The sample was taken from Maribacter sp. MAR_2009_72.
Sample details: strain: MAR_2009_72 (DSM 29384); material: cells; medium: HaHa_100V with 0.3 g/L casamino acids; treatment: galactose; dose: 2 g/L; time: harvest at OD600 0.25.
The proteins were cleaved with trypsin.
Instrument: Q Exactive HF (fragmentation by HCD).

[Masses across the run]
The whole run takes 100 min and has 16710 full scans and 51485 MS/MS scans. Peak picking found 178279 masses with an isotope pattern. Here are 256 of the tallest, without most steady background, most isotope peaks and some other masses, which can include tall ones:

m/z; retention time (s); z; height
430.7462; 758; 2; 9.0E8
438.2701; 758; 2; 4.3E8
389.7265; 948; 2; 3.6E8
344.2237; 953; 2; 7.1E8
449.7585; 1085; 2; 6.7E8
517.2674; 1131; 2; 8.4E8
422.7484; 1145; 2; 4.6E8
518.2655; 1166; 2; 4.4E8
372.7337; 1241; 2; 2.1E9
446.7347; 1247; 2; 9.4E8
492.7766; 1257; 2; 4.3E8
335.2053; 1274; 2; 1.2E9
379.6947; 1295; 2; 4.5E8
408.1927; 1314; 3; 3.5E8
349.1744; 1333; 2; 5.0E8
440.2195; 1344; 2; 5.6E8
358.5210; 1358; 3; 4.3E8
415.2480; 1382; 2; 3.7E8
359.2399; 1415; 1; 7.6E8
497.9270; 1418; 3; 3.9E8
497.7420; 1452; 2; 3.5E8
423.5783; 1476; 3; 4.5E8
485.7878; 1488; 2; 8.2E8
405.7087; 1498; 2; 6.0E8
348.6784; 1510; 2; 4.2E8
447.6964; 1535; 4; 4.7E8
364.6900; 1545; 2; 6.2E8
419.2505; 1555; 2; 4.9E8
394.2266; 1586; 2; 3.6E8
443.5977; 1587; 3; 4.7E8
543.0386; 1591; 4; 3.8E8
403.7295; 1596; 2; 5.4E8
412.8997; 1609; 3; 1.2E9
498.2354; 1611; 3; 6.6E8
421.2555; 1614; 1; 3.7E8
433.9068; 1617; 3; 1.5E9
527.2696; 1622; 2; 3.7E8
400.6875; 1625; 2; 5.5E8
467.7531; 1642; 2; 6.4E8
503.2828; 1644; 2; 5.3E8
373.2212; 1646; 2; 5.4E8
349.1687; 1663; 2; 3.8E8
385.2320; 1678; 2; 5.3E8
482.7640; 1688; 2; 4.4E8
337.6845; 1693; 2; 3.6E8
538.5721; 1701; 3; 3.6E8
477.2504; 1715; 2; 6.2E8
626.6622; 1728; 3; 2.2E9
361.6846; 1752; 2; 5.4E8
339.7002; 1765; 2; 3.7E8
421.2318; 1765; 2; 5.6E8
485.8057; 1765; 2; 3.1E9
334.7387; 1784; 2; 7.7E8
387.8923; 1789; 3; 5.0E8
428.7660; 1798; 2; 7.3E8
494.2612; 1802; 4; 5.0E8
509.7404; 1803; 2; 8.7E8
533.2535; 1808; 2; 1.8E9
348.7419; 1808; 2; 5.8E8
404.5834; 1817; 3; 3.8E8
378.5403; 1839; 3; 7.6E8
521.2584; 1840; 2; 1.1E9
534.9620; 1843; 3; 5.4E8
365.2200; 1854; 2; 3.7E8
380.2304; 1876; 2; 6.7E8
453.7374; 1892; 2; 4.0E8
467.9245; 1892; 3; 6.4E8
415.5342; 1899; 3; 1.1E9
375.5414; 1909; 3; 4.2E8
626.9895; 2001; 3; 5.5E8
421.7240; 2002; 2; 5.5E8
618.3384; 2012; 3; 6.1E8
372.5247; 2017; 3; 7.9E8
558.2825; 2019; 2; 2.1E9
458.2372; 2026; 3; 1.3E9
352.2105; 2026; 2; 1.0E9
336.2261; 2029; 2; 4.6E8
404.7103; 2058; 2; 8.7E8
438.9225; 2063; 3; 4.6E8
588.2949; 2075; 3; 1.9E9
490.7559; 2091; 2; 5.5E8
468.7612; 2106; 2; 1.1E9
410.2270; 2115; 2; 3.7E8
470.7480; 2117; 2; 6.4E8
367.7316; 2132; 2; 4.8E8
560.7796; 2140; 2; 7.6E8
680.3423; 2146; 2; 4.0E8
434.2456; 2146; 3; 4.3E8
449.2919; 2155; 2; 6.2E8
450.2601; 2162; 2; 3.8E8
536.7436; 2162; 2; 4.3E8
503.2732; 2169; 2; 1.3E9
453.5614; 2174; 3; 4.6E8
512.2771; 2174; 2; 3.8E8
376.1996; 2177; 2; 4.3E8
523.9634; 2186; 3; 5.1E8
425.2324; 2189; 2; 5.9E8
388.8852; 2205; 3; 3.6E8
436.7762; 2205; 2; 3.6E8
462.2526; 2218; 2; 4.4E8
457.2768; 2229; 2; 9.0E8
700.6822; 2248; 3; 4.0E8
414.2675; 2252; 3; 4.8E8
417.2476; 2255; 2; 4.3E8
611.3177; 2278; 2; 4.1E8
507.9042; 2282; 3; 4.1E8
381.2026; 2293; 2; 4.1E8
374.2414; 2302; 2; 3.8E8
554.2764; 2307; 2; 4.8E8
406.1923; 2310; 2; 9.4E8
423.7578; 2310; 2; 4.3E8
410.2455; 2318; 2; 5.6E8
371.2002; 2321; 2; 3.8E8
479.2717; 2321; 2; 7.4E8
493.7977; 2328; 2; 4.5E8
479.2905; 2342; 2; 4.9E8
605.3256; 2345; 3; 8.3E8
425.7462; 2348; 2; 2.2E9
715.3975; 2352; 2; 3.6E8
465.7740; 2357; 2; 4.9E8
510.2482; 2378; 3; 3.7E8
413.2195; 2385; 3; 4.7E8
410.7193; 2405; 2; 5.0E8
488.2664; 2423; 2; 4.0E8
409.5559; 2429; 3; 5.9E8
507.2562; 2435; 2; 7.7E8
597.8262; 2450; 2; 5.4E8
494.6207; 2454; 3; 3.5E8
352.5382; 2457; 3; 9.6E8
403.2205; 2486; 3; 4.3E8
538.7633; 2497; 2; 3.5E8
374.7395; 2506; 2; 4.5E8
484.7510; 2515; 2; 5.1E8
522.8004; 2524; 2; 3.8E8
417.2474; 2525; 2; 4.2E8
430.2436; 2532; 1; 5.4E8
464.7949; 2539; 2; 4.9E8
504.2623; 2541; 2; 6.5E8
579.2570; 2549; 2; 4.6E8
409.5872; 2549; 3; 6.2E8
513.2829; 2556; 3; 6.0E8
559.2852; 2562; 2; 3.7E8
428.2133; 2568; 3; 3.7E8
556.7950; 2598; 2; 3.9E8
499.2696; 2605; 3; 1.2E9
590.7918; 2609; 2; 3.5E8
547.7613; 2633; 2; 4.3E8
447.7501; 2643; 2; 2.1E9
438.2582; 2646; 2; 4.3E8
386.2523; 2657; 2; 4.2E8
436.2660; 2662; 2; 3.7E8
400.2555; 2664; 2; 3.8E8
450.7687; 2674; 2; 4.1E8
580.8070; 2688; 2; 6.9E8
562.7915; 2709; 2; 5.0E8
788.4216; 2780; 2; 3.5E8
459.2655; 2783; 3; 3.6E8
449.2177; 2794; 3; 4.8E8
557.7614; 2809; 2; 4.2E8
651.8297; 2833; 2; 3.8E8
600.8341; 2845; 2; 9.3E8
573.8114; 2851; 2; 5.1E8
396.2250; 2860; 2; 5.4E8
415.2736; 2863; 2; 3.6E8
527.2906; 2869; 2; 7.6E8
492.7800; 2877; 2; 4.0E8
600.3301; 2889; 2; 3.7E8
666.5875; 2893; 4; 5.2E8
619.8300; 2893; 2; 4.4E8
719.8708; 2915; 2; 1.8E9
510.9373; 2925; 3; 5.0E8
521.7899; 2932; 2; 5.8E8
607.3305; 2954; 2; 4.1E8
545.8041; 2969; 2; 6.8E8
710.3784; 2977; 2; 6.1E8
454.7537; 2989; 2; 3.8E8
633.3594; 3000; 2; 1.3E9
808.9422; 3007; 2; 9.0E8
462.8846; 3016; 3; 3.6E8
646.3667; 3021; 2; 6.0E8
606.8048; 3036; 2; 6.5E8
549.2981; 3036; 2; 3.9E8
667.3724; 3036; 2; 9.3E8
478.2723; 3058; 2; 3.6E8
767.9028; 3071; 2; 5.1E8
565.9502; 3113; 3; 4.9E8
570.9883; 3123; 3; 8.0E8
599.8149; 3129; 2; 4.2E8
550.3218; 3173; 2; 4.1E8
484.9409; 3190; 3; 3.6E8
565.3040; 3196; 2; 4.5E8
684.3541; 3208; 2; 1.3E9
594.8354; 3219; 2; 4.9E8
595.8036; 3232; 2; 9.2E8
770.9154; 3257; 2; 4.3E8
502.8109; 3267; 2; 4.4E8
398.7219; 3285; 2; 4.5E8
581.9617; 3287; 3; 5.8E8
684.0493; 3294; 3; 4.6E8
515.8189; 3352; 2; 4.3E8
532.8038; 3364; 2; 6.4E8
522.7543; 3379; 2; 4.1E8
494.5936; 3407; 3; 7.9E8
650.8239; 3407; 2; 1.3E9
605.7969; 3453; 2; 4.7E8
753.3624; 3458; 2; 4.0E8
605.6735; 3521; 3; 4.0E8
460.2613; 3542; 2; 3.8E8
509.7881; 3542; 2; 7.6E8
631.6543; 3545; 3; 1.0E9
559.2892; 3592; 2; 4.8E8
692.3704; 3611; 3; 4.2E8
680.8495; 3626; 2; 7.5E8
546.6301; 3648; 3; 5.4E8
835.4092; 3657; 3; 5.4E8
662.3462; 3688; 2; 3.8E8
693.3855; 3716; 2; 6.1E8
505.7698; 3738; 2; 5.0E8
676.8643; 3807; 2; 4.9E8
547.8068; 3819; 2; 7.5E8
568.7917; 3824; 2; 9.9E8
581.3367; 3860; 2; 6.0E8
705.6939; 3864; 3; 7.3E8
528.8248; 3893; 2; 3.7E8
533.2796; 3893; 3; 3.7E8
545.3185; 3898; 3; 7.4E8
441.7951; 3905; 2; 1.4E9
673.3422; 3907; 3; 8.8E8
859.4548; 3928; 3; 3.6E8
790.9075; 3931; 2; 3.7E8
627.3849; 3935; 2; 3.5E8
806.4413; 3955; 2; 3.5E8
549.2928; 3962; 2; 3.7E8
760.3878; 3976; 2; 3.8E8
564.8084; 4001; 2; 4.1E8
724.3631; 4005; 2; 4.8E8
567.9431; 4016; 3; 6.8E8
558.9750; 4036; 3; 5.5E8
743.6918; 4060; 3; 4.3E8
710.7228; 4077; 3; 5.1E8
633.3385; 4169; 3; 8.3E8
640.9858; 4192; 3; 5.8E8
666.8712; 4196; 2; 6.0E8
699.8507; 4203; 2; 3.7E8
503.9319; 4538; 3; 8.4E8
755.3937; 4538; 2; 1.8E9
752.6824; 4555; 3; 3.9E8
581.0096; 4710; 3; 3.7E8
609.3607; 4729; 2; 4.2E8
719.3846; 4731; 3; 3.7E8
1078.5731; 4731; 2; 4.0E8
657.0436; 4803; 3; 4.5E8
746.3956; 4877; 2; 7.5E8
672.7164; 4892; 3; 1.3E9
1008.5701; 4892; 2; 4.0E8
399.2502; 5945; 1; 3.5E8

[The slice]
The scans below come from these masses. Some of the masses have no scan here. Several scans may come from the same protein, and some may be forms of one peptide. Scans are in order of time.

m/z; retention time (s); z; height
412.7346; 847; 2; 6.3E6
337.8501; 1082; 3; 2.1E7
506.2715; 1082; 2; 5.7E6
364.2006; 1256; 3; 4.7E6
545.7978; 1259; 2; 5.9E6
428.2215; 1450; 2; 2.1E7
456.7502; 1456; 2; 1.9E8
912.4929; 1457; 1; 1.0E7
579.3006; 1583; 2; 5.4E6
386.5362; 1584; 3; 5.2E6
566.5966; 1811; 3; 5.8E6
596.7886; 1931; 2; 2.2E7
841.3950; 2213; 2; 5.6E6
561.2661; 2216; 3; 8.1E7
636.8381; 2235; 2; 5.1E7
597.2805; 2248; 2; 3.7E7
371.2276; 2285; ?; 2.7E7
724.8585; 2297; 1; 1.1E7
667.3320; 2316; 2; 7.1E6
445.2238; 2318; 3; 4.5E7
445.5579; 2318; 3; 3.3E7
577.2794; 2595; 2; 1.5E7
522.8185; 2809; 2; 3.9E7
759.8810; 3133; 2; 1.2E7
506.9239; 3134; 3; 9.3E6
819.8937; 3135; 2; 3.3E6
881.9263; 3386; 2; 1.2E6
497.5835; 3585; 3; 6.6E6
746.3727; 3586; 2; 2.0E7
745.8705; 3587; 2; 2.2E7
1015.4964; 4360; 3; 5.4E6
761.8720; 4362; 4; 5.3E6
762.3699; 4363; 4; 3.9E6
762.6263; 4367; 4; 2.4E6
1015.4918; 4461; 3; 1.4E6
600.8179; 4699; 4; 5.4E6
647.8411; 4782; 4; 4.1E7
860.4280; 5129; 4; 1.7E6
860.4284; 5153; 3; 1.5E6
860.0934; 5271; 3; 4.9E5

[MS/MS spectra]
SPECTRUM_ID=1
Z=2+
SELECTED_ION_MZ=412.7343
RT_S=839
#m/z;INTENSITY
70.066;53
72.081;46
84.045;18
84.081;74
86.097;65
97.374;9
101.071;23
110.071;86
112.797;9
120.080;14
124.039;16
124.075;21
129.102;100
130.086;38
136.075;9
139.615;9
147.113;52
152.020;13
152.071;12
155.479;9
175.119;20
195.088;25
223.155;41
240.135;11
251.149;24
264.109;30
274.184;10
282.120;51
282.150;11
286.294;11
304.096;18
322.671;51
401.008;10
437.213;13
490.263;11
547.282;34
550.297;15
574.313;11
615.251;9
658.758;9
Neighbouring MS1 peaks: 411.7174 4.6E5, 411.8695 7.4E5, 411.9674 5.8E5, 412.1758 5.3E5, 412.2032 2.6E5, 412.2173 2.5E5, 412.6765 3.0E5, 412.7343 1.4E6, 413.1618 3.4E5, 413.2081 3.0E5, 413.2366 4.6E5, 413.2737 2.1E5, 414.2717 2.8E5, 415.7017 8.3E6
Top hit: HIEGLQK (60%); else something else (40%)
Peak labels:
129.102: y1-H2O
110.071: immonium H
84.081: immonium K-NH3
86.097: immonium L/I
147.113: y1
223.155: a2
130.086: y1-NH3
251.149: b2
101.071: immonium Q
84.045: immonium E-H2O
550.297: b5
437.213: b4
574.313: y5

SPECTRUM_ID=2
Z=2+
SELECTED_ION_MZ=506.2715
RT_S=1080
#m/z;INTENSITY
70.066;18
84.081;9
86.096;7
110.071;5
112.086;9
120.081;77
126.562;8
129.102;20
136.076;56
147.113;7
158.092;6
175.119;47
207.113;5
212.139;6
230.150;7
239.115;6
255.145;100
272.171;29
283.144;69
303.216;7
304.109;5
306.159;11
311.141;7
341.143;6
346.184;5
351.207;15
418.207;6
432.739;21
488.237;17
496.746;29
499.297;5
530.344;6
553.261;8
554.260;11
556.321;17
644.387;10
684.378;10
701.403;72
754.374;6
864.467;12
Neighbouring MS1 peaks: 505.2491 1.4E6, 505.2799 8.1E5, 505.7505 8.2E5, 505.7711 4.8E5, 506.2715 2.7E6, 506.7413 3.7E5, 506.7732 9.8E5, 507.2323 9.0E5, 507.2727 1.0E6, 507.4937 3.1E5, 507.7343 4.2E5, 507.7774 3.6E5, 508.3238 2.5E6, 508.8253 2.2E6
Top hit: FYGNNIKR (99%)
Peak labels:
120.081: immonium F
701.403: y6
283.144: a2
136.076: immonium Y
175.119: y1
432.739: y7^2+
351.207: y6^2+
864.467: y7
644.387: y5
684.378: y6-NH3
84.081: immonium K-NH3
112.086: immonium R-NH3
86.096: immonium L/I
311.141: b2
303.216: y2
158.092: y1-NH3
530.344: y4

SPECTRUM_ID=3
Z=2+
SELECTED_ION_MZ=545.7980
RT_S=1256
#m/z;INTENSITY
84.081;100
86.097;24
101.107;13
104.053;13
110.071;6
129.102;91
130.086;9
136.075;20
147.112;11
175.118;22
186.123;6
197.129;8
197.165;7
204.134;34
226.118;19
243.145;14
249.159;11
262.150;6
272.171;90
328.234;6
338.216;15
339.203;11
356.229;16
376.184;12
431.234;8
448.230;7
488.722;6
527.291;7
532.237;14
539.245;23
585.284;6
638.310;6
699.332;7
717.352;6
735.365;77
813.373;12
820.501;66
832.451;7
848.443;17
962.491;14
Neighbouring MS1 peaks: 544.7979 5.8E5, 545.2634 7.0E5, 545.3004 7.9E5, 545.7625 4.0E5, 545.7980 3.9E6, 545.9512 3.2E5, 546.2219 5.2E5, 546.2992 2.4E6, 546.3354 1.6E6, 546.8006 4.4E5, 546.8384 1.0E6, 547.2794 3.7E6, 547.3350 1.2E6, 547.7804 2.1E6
Top hit: KNLPVYGDGK (99%)
Peak labels:
84.081: immonium K-NH3
129.102: y1-H2O
735.365: y7
204.134: y2
86.097: immonium L/I
539.245: y5
136.075: immonium Y
226.118: b2-NH3
848.443: y8
356.229: b3
338.216: b3-H2O
243.145: b2
962.491: y9
532.237: internal PVYGD
101.107: a1
376.184: y4
339.203: b3-NH3
147.112: y1
130.086: y1-NH3
197.129: internal PV
186.123: y2-H2O
328.234: a3
717.352: y7-H2O
638.310: y6

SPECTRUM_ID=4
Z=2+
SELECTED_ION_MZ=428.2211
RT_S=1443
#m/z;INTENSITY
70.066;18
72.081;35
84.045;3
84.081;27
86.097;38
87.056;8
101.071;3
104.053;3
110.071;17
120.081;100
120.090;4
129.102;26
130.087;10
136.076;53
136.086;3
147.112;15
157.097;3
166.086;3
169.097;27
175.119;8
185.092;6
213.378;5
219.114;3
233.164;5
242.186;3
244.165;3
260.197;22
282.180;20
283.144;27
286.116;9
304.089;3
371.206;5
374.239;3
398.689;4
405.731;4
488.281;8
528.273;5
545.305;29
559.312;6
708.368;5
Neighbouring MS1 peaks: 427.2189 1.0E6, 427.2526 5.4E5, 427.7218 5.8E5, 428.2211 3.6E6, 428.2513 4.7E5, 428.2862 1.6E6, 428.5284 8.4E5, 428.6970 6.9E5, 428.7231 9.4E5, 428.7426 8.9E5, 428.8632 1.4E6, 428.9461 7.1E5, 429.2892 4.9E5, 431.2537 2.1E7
Compared with scan 2, the neutral mass is about 156.10 Da lighter. Shifted by that mass: that scan's y2 to 147.112 (y1 here), y4 to 374.239 (y3 here), y5 to 488.281 (y4 here), y6 to 545.305 (y5 here), y7 to 708.368 (y6 here).
Top hit: FYGNNIK (99%)
Peak labels:
120.081: immonium F
136.076: immonium Y
86.097: immonium L/I
545.305: y5
84.081: immonium K-NH3
283.144: a2
129.102: y1-H2O
260.197: y2
147.112: y1
130.087: y1-NH3
286.116: internal GNN
87.056: immonium N
488.281: y4
708.368: y6
528.273: y5-NH3
374.239: y3
242.186: y2-H2O

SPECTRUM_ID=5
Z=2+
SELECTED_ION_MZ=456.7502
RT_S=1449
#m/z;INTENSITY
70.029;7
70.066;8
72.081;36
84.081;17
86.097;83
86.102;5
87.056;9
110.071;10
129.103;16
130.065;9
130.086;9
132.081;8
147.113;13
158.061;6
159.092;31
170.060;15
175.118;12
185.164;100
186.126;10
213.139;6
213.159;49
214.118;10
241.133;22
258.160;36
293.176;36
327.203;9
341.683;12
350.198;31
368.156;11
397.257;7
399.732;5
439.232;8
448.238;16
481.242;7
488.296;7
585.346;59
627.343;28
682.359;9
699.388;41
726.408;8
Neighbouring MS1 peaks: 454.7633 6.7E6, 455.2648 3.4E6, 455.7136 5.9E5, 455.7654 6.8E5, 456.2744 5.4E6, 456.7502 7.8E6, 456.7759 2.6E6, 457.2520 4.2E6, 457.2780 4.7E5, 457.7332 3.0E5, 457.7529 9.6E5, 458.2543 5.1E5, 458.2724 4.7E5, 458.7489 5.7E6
Top hit: WVTEHIK (98%)
Peak labels:
86.097: immonium L/I
258.160: a2
72.081: immonium V
159.092: immonium W
627.343: y5
84.081: immonium K-NH3
448.238: p-NH3^2+
129.103: y1-H2O
147.113: y1
368.156: internal TEH
110.071: immonium H
130.086: y1-NH3
726.408: y6
397.257: y3
481.242: internal TEHI

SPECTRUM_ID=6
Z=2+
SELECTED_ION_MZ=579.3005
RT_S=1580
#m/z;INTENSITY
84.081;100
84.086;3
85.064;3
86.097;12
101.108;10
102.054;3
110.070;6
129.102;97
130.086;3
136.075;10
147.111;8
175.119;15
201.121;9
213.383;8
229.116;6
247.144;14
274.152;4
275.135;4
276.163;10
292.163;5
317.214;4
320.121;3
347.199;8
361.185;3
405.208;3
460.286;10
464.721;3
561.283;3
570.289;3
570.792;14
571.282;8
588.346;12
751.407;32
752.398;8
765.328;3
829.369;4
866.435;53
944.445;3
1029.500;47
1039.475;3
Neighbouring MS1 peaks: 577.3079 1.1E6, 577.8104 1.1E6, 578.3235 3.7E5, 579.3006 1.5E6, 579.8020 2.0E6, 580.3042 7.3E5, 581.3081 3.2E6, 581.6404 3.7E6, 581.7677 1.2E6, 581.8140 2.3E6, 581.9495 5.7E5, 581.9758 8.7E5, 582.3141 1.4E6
Top hit: KYDYQIATR (99%)
Peak labels:
84.081: immonium K-NH3
866.435: y7
1029.500: y8
751.407: y6
175.119: y1
570.792: p-NH3^2+
86.097: immonium L/I
588.346: y5
460.286: y4
101.108: a1
136.075: immonium Y
276.163: y2
347.199: y3
292.163: b2
274.152: b2-H2O
275.135: b2-NH3
570.289: p-H2O^2+

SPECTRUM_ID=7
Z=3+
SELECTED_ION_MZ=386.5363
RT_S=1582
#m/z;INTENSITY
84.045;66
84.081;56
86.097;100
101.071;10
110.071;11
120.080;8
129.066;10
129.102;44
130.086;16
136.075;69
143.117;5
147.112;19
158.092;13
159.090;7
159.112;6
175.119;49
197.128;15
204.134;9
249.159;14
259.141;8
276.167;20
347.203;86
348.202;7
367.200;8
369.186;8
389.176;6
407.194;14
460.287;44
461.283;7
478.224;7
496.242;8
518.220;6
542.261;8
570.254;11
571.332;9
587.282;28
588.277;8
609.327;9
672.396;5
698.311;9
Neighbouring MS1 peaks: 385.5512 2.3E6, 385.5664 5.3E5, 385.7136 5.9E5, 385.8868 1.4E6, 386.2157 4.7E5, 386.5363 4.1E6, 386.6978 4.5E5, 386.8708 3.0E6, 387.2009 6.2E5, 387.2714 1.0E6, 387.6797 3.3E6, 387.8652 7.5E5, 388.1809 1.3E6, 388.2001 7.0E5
The same neutral mass as scan 6, in a different charge state and at about the same time. Recurring here: that scan's y1, y2, y3 and y4.
Top hit: KYDYQIATR (99%)
Peak labels:
86.097: immonium L/I
347.203: y3
136.075: immonium Y
84.045: immonium Q-NH3
84.081: immonium K-NH3
175.119: y1
460.287: y4
276.167: y2
407.194: b3
158.092: y1-NH3
570.254: b4
101.071: immonium Q
698.311: b5
542.261: a4
259.141: y2-NH3
367.200: y6-H2O^2+

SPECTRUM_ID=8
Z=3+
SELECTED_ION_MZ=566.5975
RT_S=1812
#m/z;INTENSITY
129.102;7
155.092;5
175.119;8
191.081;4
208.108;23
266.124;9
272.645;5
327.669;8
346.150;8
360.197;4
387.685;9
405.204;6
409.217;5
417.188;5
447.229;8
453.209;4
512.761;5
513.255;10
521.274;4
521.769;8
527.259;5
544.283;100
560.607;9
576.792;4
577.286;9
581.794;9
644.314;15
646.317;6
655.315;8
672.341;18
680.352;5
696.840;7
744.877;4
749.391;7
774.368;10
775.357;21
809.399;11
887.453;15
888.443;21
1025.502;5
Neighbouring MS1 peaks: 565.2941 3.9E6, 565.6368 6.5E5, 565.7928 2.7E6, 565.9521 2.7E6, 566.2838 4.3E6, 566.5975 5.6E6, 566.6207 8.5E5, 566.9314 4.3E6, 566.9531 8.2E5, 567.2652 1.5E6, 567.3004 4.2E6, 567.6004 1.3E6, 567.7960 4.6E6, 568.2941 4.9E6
Top hit: TGM[Oxidation]TEGLENPKDYAR (90%)
Peak labels:
544.283: y9-H2O^2+
581.794: y10^2+
175.119: y1
696.840: y12^2+
749.391: y6
646.317: y11^2+
409.217: y3

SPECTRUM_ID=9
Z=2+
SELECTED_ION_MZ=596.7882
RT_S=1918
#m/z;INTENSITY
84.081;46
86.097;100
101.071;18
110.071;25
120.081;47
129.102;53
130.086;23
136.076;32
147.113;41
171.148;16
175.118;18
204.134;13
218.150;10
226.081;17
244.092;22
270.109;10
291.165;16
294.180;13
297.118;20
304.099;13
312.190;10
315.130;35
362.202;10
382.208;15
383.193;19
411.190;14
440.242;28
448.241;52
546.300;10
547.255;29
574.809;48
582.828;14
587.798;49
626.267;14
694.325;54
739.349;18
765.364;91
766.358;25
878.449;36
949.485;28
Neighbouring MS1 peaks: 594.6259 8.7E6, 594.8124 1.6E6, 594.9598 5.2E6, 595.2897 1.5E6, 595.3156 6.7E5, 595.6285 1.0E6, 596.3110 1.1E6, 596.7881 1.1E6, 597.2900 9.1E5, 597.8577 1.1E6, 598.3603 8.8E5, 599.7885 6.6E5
Top hit: QDAIAFSNGNR (99%)
Peak labels:
86.097: immonium L/I
765.364: y7
694.325: y6
120.081: immonium F
878.449: y8
315.130: b3
547.255: y5
949.485: y9
244.092: b2
297.118: b3-H2O
101.071: a1
175.118: y1
226.081: b2-H2O
411.190: b4-NH3

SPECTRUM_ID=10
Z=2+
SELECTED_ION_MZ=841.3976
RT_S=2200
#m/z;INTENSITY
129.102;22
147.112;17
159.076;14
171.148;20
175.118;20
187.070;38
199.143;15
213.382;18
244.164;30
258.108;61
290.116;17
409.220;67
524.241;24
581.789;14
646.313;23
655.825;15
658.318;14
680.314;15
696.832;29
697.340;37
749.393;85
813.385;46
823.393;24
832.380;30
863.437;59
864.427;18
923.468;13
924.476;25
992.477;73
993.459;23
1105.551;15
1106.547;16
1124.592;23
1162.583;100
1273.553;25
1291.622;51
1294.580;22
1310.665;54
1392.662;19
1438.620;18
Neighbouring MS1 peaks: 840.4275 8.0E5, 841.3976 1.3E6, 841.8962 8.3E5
Against scan 8, the neutral mass is about 15.99 Da lighter. Shared peaks include that scan's y1, y3, y6, y10^2+, y11^2+ and y12^2+.
Top hit: TGMTEGLENPKDYAR (99%)
Peak labels:
1162.583: y10
749.393: y6
992.477: y8
409.220: y3
863.437: y7
1291.622: y11
187.070: internal EG
832.380: p-H2O^2+
696.832: y12^2+
1273.553: b12
524.241: y4
646.313: y11^2+
175.118: y1
1392.662: y12
290.116: b3
1106.547: y9 13C
1105.551: y9
159.076: b2
581.789: y10^2+

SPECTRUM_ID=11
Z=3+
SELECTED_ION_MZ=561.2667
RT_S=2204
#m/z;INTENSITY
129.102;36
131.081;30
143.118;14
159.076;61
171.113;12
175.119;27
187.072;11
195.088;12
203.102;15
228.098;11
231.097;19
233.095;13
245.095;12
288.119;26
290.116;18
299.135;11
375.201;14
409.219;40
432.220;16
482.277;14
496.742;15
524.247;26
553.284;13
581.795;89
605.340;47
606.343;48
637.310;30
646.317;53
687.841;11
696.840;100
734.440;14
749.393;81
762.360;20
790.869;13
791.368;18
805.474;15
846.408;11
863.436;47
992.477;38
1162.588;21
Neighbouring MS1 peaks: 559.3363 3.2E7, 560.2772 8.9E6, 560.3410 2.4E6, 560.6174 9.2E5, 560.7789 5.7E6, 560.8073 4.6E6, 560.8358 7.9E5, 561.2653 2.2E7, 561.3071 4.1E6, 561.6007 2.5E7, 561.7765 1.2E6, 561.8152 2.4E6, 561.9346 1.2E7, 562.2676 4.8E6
The same neutral mass as scan 10, in a different charge state and at about the same time. Recurring here: scan 10's y4, y6, y7, y8, y10, y10^2+, y11^2+ and y12^2+.
Top hit: TGMTEGLENPKDYAR (99%)
Peak labels:
696.840: y12^2+
581.795: y10^2+
749.393: y6
159.076: b2
646.317: y11^2+
863.436: y7
409.219: y3
992.477: y8
637.310: y11-H2O^2+
131.081: a2
175.119: y1
524.247: y4
288.119: internal TEG
1162.588: y10
762.360: y13^2+
231.097: internal TE
791.368: y14^2+ 13C
290.116: b3
432.220: y7^2+
203.102: internal TE-CO
496.742: y8^2+
375.201: y6^2+
143.118: internal GL-CO
790.869: y14^2+
233.095: internal MT
553.284: y9^2+
171.113: internal GL
187.072: internal EG
846.408: y7-NH3
687.841: y12-H2O^2+

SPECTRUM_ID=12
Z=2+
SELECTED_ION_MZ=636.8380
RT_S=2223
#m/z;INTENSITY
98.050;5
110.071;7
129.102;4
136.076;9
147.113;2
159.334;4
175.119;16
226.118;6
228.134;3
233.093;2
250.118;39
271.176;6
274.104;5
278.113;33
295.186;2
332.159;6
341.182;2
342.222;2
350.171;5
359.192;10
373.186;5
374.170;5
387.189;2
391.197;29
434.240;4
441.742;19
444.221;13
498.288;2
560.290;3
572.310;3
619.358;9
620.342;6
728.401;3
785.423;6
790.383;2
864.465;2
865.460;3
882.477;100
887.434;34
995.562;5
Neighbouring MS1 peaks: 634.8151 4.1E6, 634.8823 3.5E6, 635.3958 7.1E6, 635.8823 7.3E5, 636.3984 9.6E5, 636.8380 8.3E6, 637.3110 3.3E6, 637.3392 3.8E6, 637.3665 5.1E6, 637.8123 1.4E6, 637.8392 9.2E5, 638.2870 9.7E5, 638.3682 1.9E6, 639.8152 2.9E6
Top hit: NYIPGGVNSPVR (99%)
Peak labels:
882.477: y9
250.118: a2
278.113: b2
391.197: b3
441.742: y9^2+
175.119: y1
136.076: immonium Y
785.423: y8
373.186: b3-H2O
995.562: y10
374.170: b3-NH3
572.310: y5
728.401: y7
498.288: y10^2+
864.465: y9-H2O

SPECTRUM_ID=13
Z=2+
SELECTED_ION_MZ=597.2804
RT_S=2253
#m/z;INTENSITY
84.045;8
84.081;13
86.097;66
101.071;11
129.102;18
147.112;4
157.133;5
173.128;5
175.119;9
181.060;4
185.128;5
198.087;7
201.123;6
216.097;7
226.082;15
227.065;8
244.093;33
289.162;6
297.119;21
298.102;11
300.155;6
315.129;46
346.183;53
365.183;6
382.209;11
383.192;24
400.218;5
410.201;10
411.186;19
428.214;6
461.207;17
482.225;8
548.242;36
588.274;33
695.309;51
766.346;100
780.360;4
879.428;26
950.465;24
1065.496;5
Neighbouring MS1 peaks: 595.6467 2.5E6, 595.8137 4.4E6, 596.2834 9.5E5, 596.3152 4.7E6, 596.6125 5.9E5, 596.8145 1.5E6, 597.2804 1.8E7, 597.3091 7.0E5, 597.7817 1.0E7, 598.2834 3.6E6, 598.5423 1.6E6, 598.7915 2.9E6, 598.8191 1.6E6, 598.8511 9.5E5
Compared with scan 9, this peptide measures about 0.98 Da heavier. Recurring here: scan 9's b2, b3 and y1. Moved by the same mass: scan 9's y5 to 548.242, y6 to 695.309, y7 to 766.346, y8 to 879.428, y9 to 950.465.
Top hit: QDAIAFSN[Deamidated]GNR (99%)
Peak labels:
766.346: y7
86.097: immonium L/I
346.183: y3
695.309: y6
315.129: b3
548.242: y5
244.093: b2
588.274: p-H2O^2+
879.428: y8
950.465: y9
297.119: b3-H2O
411.186: b4-NH3
461.207: y4
226.082: b2-H2O
298.102: b3-NH3
101.071: a1
410.201: b4-H2O
175.119: y1
227.065: b2-NH3
84.045: immonium Q-NH3
482.225: b5-NH3
216.097: a2
289.162: y2
300.155: internal DAI
428.214: b4
157.133: internal AI-CO
1065.496: y10
185.128: internal AI
400.218: a4

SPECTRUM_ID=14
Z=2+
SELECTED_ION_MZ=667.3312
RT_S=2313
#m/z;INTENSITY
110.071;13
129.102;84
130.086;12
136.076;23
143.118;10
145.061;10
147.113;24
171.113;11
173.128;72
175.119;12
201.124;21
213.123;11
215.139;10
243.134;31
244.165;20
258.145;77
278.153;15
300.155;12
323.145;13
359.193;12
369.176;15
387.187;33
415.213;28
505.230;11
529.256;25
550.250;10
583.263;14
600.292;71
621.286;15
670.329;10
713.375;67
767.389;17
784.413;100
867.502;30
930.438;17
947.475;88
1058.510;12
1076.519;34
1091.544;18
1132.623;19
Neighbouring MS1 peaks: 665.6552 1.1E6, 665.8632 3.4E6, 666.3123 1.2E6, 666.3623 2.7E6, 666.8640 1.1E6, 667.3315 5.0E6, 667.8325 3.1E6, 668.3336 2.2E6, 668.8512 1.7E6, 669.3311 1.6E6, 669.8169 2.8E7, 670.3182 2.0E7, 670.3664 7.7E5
Top hit: SGLEYAIANHMK (99%)
Peak labels:
784.413: y7
947.475: y8
129.102: y1-H2O
258.145: b3
600.292: y5
713.375: y6
1076.519: y9
387.187: b4
243.134: internal LE
415.213: y3
529.256: y4
147.113: y1
136.076: immonium Y
767.389: y7-NH3
369.176: b4-H2O
621.286: b6
278.153: y2
583.263: y5-NH3
323.145: internal ANH
110.071: immonium H
1058.510: y9-H2O
130.086: y1-NH3
300.155: internal GLE
359.193: a4
171.113: internal GL
215.139: internal LE-CO
143.118: internal GL-CO
550.250: b5
145.061: b2

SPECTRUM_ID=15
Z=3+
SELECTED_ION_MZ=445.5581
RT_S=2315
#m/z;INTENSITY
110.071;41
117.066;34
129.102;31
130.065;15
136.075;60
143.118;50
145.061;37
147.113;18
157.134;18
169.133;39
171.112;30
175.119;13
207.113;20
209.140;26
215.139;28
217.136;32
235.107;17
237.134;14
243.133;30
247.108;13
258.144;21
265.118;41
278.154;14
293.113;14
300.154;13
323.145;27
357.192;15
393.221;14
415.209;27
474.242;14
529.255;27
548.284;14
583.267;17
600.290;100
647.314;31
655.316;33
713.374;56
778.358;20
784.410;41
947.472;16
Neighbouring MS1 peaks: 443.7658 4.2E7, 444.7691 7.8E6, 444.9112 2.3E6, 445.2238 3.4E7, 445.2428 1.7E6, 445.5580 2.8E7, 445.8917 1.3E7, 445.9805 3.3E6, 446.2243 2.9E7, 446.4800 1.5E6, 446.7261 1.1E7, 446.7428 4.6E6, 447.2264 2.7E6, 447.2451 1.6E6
Top hit: SGLEYAIANHMK at M+1 (99%)
Peak labels:
600.290: y5
136.075: immonium Y
713.374: y6
143.118: internal GL-CO
784.410: y7
110.071: immonium H
265.118: internal EY-CO
145.061: b2
117.066: a2
129.102: y1-H2O
243.133: internal LE
171.112: internal GL
215.139: internal LE-CO
529.255: y4
415.209: y3
323.145: internal ANH
258.144: b3
207.113: internal YA-CO
147.113: y1
235.107: internal YA
583.267: y5-NH3
947.472: y8
357.192: y6^2+
278.154: y2
474.242: y8^2+
293.113: internal EY
300.154: internal GLE

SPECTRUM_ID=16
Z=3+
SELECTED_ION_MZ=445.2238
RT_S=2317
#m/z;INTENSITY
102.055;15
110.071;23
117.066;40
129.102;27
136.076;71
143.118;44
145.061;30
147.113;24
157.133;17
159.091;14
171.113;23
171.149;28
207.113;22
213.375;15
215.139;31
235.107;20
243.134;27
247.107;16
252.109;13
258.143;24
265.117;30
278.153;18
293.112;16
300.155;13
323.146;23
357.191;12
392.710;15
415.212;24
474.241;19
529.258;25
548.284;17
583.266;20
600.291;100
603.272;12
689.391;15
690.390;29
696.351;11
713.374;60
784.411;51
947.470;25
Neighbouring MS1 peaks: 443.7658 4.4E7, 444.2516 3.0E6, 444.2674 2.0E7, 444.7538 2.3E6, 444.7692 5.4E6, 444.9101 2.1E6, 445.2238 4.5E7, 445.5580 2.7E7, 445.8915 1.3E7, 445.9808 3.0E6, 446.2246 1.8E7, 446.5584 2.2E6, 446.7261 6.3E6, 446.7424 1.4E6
The same neutral mass as scan 14, in a different charge state and at about the same time. Shared peaks include scan 14's y1, y2, y3, y4, y5, y6, y7 and y8.
Top hit: SGLEYAIANHMK (99%)
Peak labels:
600.291: y5
136.076: immonium Y
713.374: y6
784.411: y7
143.118: internal GL-CO
117.066: a2
215.139: internal LE-CO
145.061: b2
265.117: internal EY-CO
243.134: internal LE
129.102: y1-H2O
529.258: y4
947.470: y8
258.143: b3
147.113: y1
415.212: y3
171.113: internal GL
323.146: internal ANH
110.071: immonium H
207.113: internal YA-CO
235.107: internal YA
583.266: y5-NH3
474.241: y8^2+
278.153: y2
293.112: internal EY
102.055: immonium E
392.710: y7^2+
300.155: internal GLE
252.109: internal NH
357.191: y6^2+
603.272: b6-H2O
696.351: y6-NH3

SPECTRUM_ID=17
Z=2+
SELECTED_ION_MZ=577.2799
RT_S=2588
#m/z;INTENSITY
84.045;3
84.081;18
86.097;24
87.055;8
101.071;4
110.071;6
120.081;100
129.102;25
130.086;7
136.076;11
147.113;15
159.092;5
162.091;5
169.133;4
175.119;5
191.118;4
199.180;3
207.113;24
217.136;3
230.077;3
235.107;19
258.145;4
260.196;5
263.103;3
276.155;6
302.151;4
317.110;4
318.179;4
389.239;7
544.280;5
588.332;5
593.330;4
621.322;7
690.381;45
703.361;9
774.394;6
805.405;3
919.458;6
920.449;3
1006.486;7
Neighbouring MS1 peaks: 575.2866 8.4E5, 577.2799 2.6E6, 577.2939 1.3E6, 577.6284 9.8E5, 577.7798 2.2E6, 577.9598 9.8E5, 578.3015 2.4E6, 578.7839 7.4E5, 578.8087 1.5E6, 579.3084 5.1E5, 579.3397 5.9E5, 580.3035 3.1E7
Top hit: FSNDPGFLEK (99%)
Peak labels:
120.081: immonium F
690.381: y6
129.102: y1-H2O
86.097: immonium L/I
207.113: a2
235.107: b2
84.081: immonium K-NH3
147.113: y1
87.055: immonium N
389.239: y3
130.086: y1-NH3
1006.486: y9
919.458: y8
276.155: y2
544.280: internal PGFLE
302.151: internal PGF
258.145: y2-H2O
318.179: internal GFL
593.330: y5
317.110: internal SND
84.045: immonium E-H2O
230.077: internal ND
805.405: y7

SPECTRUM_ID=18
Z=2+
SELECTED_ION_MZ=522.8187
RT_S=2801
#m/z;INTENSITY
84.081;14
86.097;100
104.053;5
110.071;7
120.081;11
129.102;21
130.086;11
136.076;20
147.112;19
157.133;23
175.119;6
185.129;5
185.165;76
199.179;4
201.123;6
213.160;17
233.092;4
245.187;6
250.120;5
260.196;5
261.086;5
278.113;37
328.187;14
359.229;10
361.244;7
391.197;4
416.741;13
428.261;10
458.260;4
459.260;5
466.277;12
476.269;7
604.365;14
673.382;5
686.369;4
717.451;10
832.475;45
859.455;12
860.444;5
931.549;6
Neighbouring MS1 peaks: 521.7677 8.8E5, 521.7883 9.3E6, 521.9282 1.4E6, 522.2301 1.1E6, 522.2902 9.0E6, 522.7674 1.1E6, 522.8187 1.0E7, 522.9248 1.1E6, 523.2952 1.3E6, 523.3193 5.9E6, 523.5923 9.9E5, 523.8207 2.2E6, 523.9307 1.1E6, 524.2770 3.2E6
Top hit: LVDIKDTIK (99%)
Peak labels:
86.097: immonium L/I
185.165: a2
832.475: y7
129.102: y1-H2O
147.112: y1
213.160: b2
604.365: y5
84.081: immonium K-NH3
328.187: b3
416.741: y7^2+
466.277: y8^2+
130.086: y1-NH3
359.229: y6^2+
717.451: y6
476.269: y4
361.244: y3
931.549: y8
260.196: y2
458.260: y4-H2O

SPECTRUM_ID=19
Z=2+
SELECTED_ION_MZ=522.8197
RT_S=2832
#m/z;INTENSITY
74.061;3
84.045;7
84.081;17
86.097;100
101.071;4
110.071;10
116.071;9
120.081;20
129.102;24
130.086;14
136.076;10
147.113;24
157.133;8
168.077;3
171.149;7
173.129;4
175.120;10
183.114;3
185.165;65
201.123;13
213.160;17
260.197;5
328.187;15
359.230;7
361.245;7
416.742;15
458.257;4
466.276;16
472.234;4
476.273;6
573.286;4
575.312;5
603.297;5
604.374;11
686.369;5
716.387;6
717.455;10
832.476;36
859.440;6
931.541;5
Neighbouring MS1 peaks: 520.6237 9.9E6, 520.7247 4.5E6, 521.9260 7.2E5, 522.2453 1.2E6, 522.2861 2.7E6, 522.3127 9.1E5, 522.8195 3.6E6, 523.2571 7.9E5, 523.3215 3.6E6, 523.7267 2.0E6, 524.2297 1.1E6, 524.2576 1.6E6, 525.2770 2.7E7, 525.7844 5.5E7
Same precursor as scan 18. Shared peaks include scan 18's y4, y5, y6, y6^2+, y7, y7^2+, y8 and y8^2+.
Top hit: LVDIKDTIK (99%)
Peak labels:
86.097: immonium L/I
185.165: a2
832.476: y7
129.102: y1-H2O
147.113: y1
213.160: b2
84.081: immonium K-NH3
466.276: y8^2+
328.187: b3
416.742: y7^2+
130.086: y1-NH3
604.374: y5
717.455: y6
359.230: y6^2+
361.245: y3
476.273: y4
931.541: y8
260.197: y2
458.257: y4-H2O
74.061: immonium T

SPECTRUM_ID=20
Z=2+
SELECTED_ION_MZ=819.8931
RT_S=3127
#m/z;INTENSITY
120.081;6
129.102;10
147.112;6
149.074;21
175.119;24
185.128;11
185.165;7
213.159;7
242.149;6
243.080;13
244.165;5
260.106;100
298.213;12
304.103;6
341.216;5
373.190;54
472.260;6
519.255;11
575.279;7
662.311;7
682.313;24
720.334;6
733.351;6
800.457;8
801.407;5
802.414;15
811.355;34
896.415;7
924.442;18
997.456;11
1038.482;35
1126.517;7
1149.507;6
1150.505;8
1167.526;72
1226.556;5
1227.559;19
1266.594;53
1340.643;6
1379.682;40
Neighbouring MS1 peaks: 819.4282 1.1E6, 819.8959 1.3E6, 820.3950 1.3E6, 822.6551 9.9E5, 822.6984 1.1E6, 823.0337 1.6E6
Top hit: MQLVENLEYNTER (99%)
Peak labels:
260.106: b2
1167.526: y9
373.190: b3
1266.594: y10
1379.682: y11
1038.482: y8
811.355: y6
682.313: y5
175.119: y1
924.442: y7
243.080: b2-NH3
519.255: y4
1150.505: y9-NH3
185.165: internal LV-CO
213.159: internal LV
242.149: internal QL
1149.507: y9-H2O
472.260: b4
341.216: internal QLV

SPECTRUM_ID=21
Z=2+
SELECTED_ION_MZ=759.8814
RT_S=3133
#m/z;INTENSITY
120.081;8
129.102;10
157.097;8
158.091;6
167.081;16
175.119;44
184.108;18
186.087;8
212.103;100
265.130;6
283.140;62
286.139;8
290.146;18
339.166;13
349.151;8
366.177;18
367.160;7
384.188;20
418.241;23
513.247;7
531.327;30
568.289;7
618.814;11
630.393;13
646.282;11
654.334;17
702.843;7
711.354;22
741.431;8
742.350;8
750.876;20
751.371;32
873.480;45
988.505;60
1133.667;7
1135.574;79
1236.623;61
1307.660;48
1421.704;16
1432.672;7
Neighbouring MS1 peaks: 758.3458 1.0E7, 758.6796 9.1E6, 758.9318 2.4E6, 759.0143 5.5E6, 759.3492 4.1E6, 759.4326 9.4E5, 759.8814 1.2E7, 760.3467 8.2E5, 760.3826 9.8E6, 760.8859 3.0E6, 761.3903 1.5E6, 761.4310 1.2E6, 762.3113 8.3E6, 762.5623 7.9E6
Top hit: PNATFDDQVLKDR (99%)
Peak labels:
212.103: b2
1135.574: y9
283.140: b3
1236.623: y10
988.505: y8
1307.660: y11
873.480: y7
175.119: y1
751.371: p-NH3^2+
531.327: y4
418.241: y3
711.354: y12^2+
750.876: p-H2O^2+
384.188: b4
290.146: y2
366.177: b4-H2O
184.108: a2
654.334: y11^2+
1421.704: y12
630.393: y5
646.282: b6
618.814: y10^2+
741.431: y6-NH3
120.081: immonium F
186.087: internal NA
367.160: b4-NH3
702.843: y12-NH3^2+
513.247: b5-H2O
568.289: y9^2+
158.091: y1-NH3
265.130: b3-H2O

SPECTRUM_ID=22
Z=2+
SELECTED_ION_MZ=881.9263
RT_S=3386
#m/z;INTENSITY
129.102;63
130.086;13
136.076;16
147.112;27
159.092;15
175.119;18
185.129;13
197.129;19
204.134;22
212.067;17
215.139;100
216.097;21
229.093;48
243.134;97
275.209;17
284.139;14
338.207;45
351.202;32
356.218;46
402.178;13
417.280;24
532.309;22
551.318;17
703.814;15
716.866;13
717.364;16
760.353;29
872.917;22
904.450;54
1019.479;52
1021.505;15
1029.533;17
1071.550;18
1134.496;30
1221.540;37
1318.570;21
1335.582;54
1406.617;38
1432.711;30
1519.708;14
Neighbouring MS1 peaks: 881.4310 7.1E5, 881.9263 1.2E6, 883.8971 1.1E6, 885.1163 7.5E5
Top hit: NNTPWQQDNITVFGK at M+1 (75%); else something else (25%)
Peak labels:
129.102: y1-H2O
229.093: b2
351.202: y3
1432.711: y12
147.112: y1
872.917: p-NH3^2+
204.134: y2
551.318: y5
212.067: b2-NH3
717.364: y12^2+ 13C
159.092: immonium W
716.866: y12^2+
130.086: y1-NH3

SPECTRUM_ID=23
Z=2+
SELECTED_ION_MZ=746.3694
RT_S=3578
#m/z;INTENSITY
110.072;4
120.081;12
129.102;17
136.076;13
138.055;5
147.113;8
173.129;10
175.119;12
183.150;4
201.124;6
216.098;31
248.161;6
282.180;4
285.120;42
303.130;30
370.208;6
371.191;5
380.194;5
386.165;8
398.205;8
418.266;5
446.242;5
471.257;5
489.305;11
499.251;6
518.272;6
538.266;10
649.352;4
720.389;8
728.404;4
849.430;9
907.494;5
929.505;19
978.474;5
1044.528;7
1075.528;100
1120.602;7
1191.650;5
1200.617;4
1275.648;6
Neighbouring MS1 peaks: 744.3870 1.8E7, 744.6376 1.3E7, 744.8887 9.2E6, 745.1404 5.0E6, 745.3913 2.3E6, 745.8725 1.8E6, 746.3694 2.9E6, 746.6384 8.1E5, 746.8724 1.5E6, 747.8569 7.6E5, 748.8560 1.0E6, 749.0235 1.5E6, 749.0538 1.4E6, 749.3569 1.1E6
Top hit: TNSLPEEAMVMIR at M+1 (99%)
Peak labels:
1075.528: y9
285.120: b3-H2O
216.098: b2
303.130: b3
175.119: y1
173.129: internal SL-CO
538.266: y9^2+
849.430: y7
398.205: b4-H2O
720.389: y6
201.124: internal SL
1275.648: y11
978.474: y8
649.352: y5

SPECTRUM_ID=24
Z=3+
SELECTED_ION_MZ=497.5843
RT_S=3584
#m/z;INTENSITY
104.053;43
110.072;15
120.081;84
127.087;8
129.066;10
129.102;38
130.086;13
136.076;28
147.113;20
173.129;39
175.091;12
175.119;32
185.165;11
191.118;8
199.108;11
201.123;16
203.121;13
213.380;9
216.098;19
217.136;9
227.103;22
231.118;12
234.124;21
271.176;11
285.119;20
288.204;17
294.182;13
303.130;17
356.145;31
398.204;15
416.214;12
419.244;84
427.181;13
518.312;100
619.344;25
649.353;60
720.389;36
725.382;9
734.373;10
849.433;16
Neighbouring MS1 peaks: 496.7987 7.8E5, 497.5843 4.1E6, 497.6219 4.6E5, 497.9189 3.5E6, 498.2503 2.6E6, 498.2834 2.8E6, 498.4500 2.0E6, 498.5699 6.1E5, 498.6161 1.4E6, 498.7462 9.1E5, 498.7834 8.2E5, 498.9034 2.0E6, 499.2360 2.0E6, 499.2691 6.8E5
Top hit: TNSLPEEAMVMIR (99%)
Peak labels:
518.312: y4
419.244: y3
649.353: y5
104.053: immonium M
173.129: internal SL-CO
720.389: y6
175.119: y1
356.145: internal PEE
227.103: internal PE
285.119: b3-H2O
216.098: b2
288.204: y2
303.130: b3
201.123: internal SL
849.433: y7
398.204: b4-H2O
427.181: internal PEEA
203.121: internal MV-CO
416.214: b4
231.118: internal MV
199.108: internal PE-CO
271.176: y2-NH3

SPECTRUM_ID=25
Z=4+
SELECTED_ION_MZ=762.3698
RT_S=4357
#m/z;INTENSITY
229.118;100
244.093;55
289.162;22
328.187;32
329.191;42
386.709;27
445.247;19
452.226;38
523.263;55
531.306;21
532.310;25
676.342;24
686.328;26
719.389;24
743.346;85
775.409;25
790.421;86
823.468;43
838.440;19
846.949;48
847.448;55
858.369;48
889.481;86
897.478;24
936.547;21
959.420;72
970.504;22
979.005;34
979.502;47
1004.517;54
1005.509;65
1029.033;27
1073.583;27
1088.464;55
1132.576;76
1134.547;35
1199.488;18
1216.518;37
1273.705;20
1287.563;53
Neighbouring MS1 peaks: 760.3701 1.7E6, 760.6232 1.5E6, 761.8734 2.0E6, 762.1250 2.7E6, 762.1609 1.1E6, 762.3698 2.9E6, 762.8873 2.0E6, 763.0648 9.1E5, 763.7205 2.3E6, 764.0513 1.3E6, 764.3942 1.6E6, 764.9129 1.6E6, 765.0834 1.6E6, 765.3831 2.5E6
Top hit: RNFLSTAVDQLGVGGEIAQETDGYAYNR at M+2 (90%)
Peak labels:
889.481: b8
790.421: b7
743.346: y6
1132.576: b10
959.420: y8
1088.464: y9
244.093: internal DQ
523.263: y4
1004.517: b9
1287.563: y11
858.369: y7
979.502: b19^2+ 13C
452.226: y3
1216.518: y10
979.005: b19^2+
386.709: b7-H2O^2+
686.328: y5
532.310: b4 13C
719.389: b6
289.162: y2
970.504: b19-NH3^2+
531.306: b4
445.247: b8^2+
1199.488: y10-NH3

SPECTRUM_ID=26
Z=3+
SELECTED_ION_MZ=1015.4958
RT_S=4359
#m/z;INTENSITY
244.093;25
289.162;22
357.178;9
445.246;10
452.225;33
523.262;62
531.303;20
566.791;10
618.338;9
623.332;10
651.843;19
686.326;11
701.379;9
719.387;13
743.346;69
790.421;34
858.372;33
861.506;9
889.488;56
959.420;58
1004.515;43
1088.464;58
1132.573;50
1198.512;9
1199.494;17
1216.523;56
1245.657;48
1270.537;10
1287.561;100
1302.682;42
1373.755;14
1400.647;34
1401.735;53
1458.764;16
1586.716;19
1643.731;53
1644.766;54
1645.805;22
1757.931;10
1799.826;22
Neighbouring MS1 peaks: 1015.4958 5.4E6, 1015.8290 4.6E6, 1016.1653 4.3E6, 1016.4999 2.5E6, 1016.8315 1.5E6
Top hit: RNFLSTAVDQLGVGGEIAQETDGYAYNR (99%)
Peak labels:
1287.561: y11
743.346: y6
523.262: y4
959.420: y8
1088.464: y9
1216.523: y10
889.488: b8
1643.731: y15
1132.573: b10
1245.657: b11
1004.515: b9
1302.682: b12
790.421: b7
1400.647: y12
452.225: y3
858.372: y7
244.093: internal DQ
289.162: y2
1799.826: y17
531.303: b4
651.843: b12^2+
1586.716: y14
1199.494: y10-NH3
1458.764: b14
719.387: b6
686.326: y5
623.332: b11^2+
1270.537: y11-NH3
566.791: b10^2+
445.246: b8^2+
1757.931: b17
1198.512: y10-H2O
618.338: b5
701.379: b13^2+
357.178: internal DQL

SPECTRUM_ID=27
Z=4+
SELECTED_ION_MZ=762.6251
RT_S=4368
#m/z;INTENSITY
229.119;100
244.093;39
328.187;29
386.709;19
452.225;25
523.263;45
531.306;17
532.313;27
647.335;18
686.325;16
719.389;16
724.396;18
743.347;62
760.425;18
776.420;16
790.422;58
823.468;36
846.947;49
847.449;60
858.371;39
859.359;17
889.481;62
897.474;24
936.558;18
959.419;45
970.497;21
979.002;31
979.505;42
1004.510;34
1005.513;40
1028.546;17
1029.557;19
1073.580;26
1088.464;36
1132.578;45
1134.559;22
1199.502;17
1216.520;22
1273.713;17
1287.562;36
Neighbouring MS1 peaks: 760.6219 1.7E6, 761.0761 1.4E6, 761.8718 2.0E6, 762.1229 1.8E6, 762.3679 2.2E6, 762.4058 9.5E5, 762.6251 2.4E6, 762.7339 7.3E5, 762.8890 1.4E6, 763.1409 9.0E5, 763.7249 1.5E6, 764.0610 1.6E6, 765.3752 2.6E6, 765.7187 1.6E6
Top hit: RNFLSTAVDQLGVGGEIAQETDGYAYNR at M+3 (99%)
Peak labels:
743.347: y6
889.481: b8
790.422: b7
959.419: y8
1132.578: b10
523.263: y4
979.505: b19^2+ 13C
1005.513: b9 13C
858.371: y7
244.093: internal DQ
1088.464: y9
1287.562: y11
1004.510: b9
979.002: b19^2+
532.313: b4 13C
452.225: y3
1216.520: y10
970.497: b19-NH3^2+
386.709: b7-H2O^2+
531.306: b4
1199.502: y10-NH3
686.325: y5
719.389: b6

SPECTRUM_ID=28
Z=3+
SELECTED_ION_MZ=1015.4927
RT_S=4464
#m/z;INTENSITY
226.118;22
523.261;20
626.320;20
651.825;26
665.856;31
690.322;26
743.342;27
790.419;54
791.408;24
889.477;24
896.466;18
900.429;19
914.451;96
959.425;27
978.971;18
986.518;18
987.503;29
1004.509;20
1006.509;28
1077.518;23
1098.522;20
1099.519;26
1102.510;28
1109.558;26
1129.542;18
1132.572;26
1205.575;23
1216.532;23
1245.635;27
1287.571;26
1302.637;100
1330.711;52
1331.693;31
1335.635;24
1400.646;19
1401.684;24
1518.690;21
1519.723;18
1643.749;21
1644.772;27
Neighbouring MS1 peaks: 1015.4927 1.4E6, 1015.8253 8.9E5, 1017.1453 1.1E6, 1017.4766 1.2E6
The same precursor as scan 26, but 2 min later. The peaks in common include scan 26's b11, y4, y6, y8, y10, y11, y12 and y15.
Top hit: RNFLSTAVDQLGVGGEIAQETDGYAYNR (90%)
Peak labels:
790.419: b7
987.503: b9-NH3
1245.635: b11
743.342: y6
959.425: y8
1287.571: y11
1132.572: b10
889.477: b8
1205.575: y23-NH3^2+
1216.532: y10
1643.749: y15
523.261: y4
1004.509: b9
1400.646: y12
900.429: y17^2+
986.518: b9-H2O

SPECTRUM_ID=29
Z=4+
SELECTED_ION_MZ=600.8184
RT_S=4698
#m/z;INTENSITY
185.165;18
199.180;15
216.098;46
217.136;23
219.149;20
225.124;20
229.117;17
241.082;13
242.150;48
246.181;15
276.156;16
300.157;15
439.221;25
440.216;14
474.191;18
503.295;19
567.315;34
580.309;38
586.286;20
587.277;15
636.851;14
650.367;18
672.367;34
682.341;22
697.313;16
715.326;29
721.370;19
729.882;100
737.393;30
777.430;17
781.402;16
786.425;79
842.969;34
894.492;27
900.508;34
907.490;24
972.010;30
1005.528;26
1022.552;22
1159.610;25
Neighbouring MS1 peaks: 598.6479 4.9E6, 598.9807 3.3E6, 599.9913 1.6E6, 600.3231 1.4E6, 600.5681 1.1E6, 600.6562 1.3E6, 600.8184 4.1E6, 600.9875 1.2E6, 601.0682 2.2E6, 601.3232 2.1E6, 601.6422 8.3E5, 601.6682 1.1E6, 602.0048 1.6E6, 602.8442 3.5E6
Top hit: QLESQAVALNENQKELTTINR at M+1 (25%); else something else (75%)
Peak labels:
242.150: b2
907.490: y16^2+
586.286: b5
225.124: b2-NH3
721.370: y12-H2O^2+
503.295: y4
440.216: b4-H2O

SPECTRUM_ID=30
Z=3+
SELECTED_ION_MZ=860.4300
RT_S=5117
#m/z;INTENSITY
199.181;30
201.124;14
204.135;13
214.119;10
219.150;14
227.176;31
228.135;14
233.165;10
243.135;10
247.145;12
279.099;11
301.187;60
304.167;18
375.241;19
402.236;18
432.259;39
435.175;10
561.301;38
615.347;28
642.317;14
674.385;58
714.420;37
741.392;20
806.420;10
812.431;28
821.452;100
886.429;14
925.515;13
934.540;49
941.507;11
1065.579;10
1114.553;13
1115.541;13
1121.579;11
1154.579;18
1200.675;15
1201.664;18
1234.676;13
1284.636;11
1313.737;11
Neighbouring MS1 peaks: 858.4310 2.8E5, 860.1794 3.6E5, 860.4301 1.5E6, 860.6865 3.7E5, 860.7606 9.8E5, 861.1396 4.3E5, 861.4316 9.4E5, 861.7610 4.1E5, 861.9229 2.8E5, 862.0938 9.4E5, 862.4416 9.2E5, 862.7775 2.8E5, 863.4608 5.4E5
Top hit: VFGVFANASIDYDNMLFLEGSLR at M+1 (98%)
Peak labels:
821.452: y7
674.385: y6
934.540: y8
432.259: y4
561.301: y5
375.241: y3
304.167: b3
219.150: a2
201.124: internal SI
247.145: b2
1121.579: b11
1284.636: b12
279.099: internal DY
806.420: b8
1065.579: y9
243.135: internal LE

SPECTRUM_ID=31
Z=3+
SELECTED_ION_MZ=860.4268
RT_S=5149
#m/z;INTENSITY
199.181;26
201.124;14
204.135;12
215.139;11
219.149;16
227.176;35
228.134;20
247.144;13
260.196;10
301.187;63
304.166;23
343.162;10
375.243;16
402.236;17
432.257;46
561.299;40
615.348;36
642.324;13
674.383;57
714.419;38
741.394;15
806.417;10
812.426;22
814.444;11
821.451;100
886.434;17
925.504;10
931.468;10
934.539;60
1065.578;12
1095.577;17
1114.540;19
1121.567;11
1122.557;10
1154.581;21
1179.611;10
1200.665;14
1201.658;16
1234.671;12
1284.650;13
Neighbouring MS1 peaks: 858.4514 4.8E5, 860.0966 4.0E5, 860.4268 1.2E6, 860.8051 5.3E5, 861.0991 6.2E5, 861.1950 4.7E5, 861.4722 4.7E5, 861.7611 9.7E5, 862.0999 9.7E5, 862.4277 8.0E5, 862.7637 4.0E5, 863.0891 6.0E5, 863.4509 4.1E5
Top hit: VFGVFANASIDYDNMLFLEGSLR at M+1 (98%)
Peak labels:
821.451: y7
934.539: y8
674.383: y6
432.257: y4
561.299: y5
304.166: b3
219.149: a2
201.124: internal SI
247.144: b2
1065.578: y9
1121.567: b11
806.417: b8
1179.611: y10

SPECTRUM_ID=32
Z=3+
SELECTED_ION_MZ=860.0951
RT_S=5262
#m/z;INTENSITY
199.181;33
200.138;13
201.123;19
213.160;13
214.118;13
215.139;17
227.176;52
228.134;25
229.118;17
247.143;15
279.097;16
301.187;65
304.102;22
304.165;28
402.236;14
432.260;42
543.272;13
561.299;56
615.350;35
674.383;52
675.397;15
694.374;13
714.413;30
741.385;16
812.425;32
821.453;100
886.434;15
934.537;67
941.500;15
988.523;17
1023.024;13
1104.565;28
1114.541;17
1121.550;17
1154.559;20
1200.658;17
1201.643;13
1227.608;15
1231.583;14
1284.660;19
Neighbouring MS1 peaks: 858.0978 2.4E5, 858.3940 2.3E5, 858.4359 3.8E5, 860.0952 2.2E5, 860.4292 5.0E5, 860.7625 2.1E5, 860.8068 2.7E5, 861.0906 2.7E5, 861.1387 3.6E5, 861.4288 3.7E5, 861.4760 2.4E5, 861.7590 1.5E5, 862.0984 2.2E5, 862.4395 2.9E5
Top hit: VFGVFANASIDYDNMLFLEGSLR (90%)
Peak labels:
821.453: y7
934.537: y8
561.299: y5
674.383: y6
432.260: y4
304.165: b3
988.523: b10-H2O
247.143: b2
1231.583: y22-NH3^2+

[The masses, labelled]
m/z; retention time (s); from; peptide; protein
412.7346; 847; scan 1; HIEGLQK (uncertain); -
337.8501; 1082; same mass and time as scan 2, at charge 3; FYGNNIKR; DNA phosphorothioation-dependent restriction protein DptG (A0ABY0UEW2)
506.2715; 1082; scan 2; FYGNNIKR; DNA phosphorothioation-dependent restriction protein DptG (A0ABY0UEW2)
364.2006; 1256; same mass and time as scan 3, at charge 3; KNLPVYGDGK; -
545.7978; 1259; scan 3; KNLPVYGDGK; -
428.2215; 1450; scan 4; FYGNNIK; DNA phosphorothioation-dependent restriction protein DptG (A0ABY0UEW2)
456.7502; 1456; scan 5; WVTEHIK; -
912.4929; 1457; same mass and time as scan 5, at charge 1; WVTEHIK; -
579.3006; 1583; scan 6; KYDYQIATR; -
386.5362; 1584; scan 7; KYDYQIATR; -
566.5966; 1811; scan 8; TGM[Oxidation]TEGLENPKDYAR; -
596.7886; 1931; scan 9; QDAIAFSNGNR; -
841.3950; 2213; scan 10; TGMTEGLENPKDYAR; -
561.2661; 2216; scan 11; TGMTEGLENPKDYAR; -
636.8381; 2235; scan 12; NYIPGGVNSPVR; -
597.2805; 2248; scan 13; QDAIAFSN[Deamidated]GNR; -
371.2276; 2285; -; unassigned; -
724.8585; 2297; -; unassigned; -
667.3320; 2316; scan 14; SGLEYAIANHMK; DNA phosphorothioation-dependent restriction protein DptG (A0ABY0UEW2)
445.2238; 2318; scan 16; SGLEYAIANHMK; DNA phosphorothioation-dependent restriction protein DptG (A0ABY0UEW2)
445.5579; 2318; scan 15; SGLEYAIANHMK at M+1; DNA phosphorothioation-dependent restriction protein DptG (A0ABY0UEW2)
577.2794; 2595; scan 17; FSNDPGFLEK; -
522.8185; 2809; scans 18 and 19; LVDIKDTIK; -
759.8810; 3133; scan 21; PNATFDDQVLKDR; -
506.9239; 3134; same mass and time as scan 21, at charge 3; PNATFDDQVLKDR; -
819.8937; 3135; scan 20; MQLVENLEYNTER; DNA phosphorothioation-dependent restriction protein DptG (A0ABY0UEW2)
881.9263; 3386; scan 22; NNTPWQQDNITVFGK at M+1 (uncertain); -
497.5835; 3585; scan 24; TNSLPEEAMVMIR; -
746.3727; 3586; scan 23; TNSLPEEAMVMIR at M+1; -
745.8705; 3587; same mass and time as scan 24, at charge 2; TNSLPEEAMVMIR; -
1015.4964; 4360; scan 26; RNFLSTAVDQLGVGGEIAQETDGYAYNR; -
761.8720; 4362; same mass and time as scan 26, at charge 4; RNFLSTAVDQLGVGGEIAQETDGYAYNR; -
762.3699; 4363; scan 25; RNFLSTAVDQLGVGGEIAQETDGYAYNR at M+2; -
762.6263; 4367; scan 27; RNFLSTAVDQLGVGGEIAQETDGYAYNR at M+3; -
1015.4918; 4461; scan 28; RNFLSTAVDQLGVGGEIAQETDGYAYNR; -
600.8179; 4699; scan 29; QLESQAVALNENQKELTTINR at M+1 (only a guess); -
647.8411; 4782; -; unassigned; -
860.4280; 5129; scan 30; VFGVFANASIDYDNMLFLEGSLR at M+1; -
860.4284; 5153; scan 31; VFGVFANASIDYDNMLFLEGSLR at M+1; -
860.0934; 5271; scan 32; VFGVFANASIDYDNMLFLEGSLR; -

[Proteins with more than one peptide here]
- Scans 2, 4, 14, 15, 16 and 20: 4 peptides of DNA phosphorothioation-dependent restriction protein DptG (SAMN05192545_1627, A0ABY0UEW2, Maribacter dokdonensis). These scans cover residues 1-13, 113-120 and 135-146 of its 217 residues.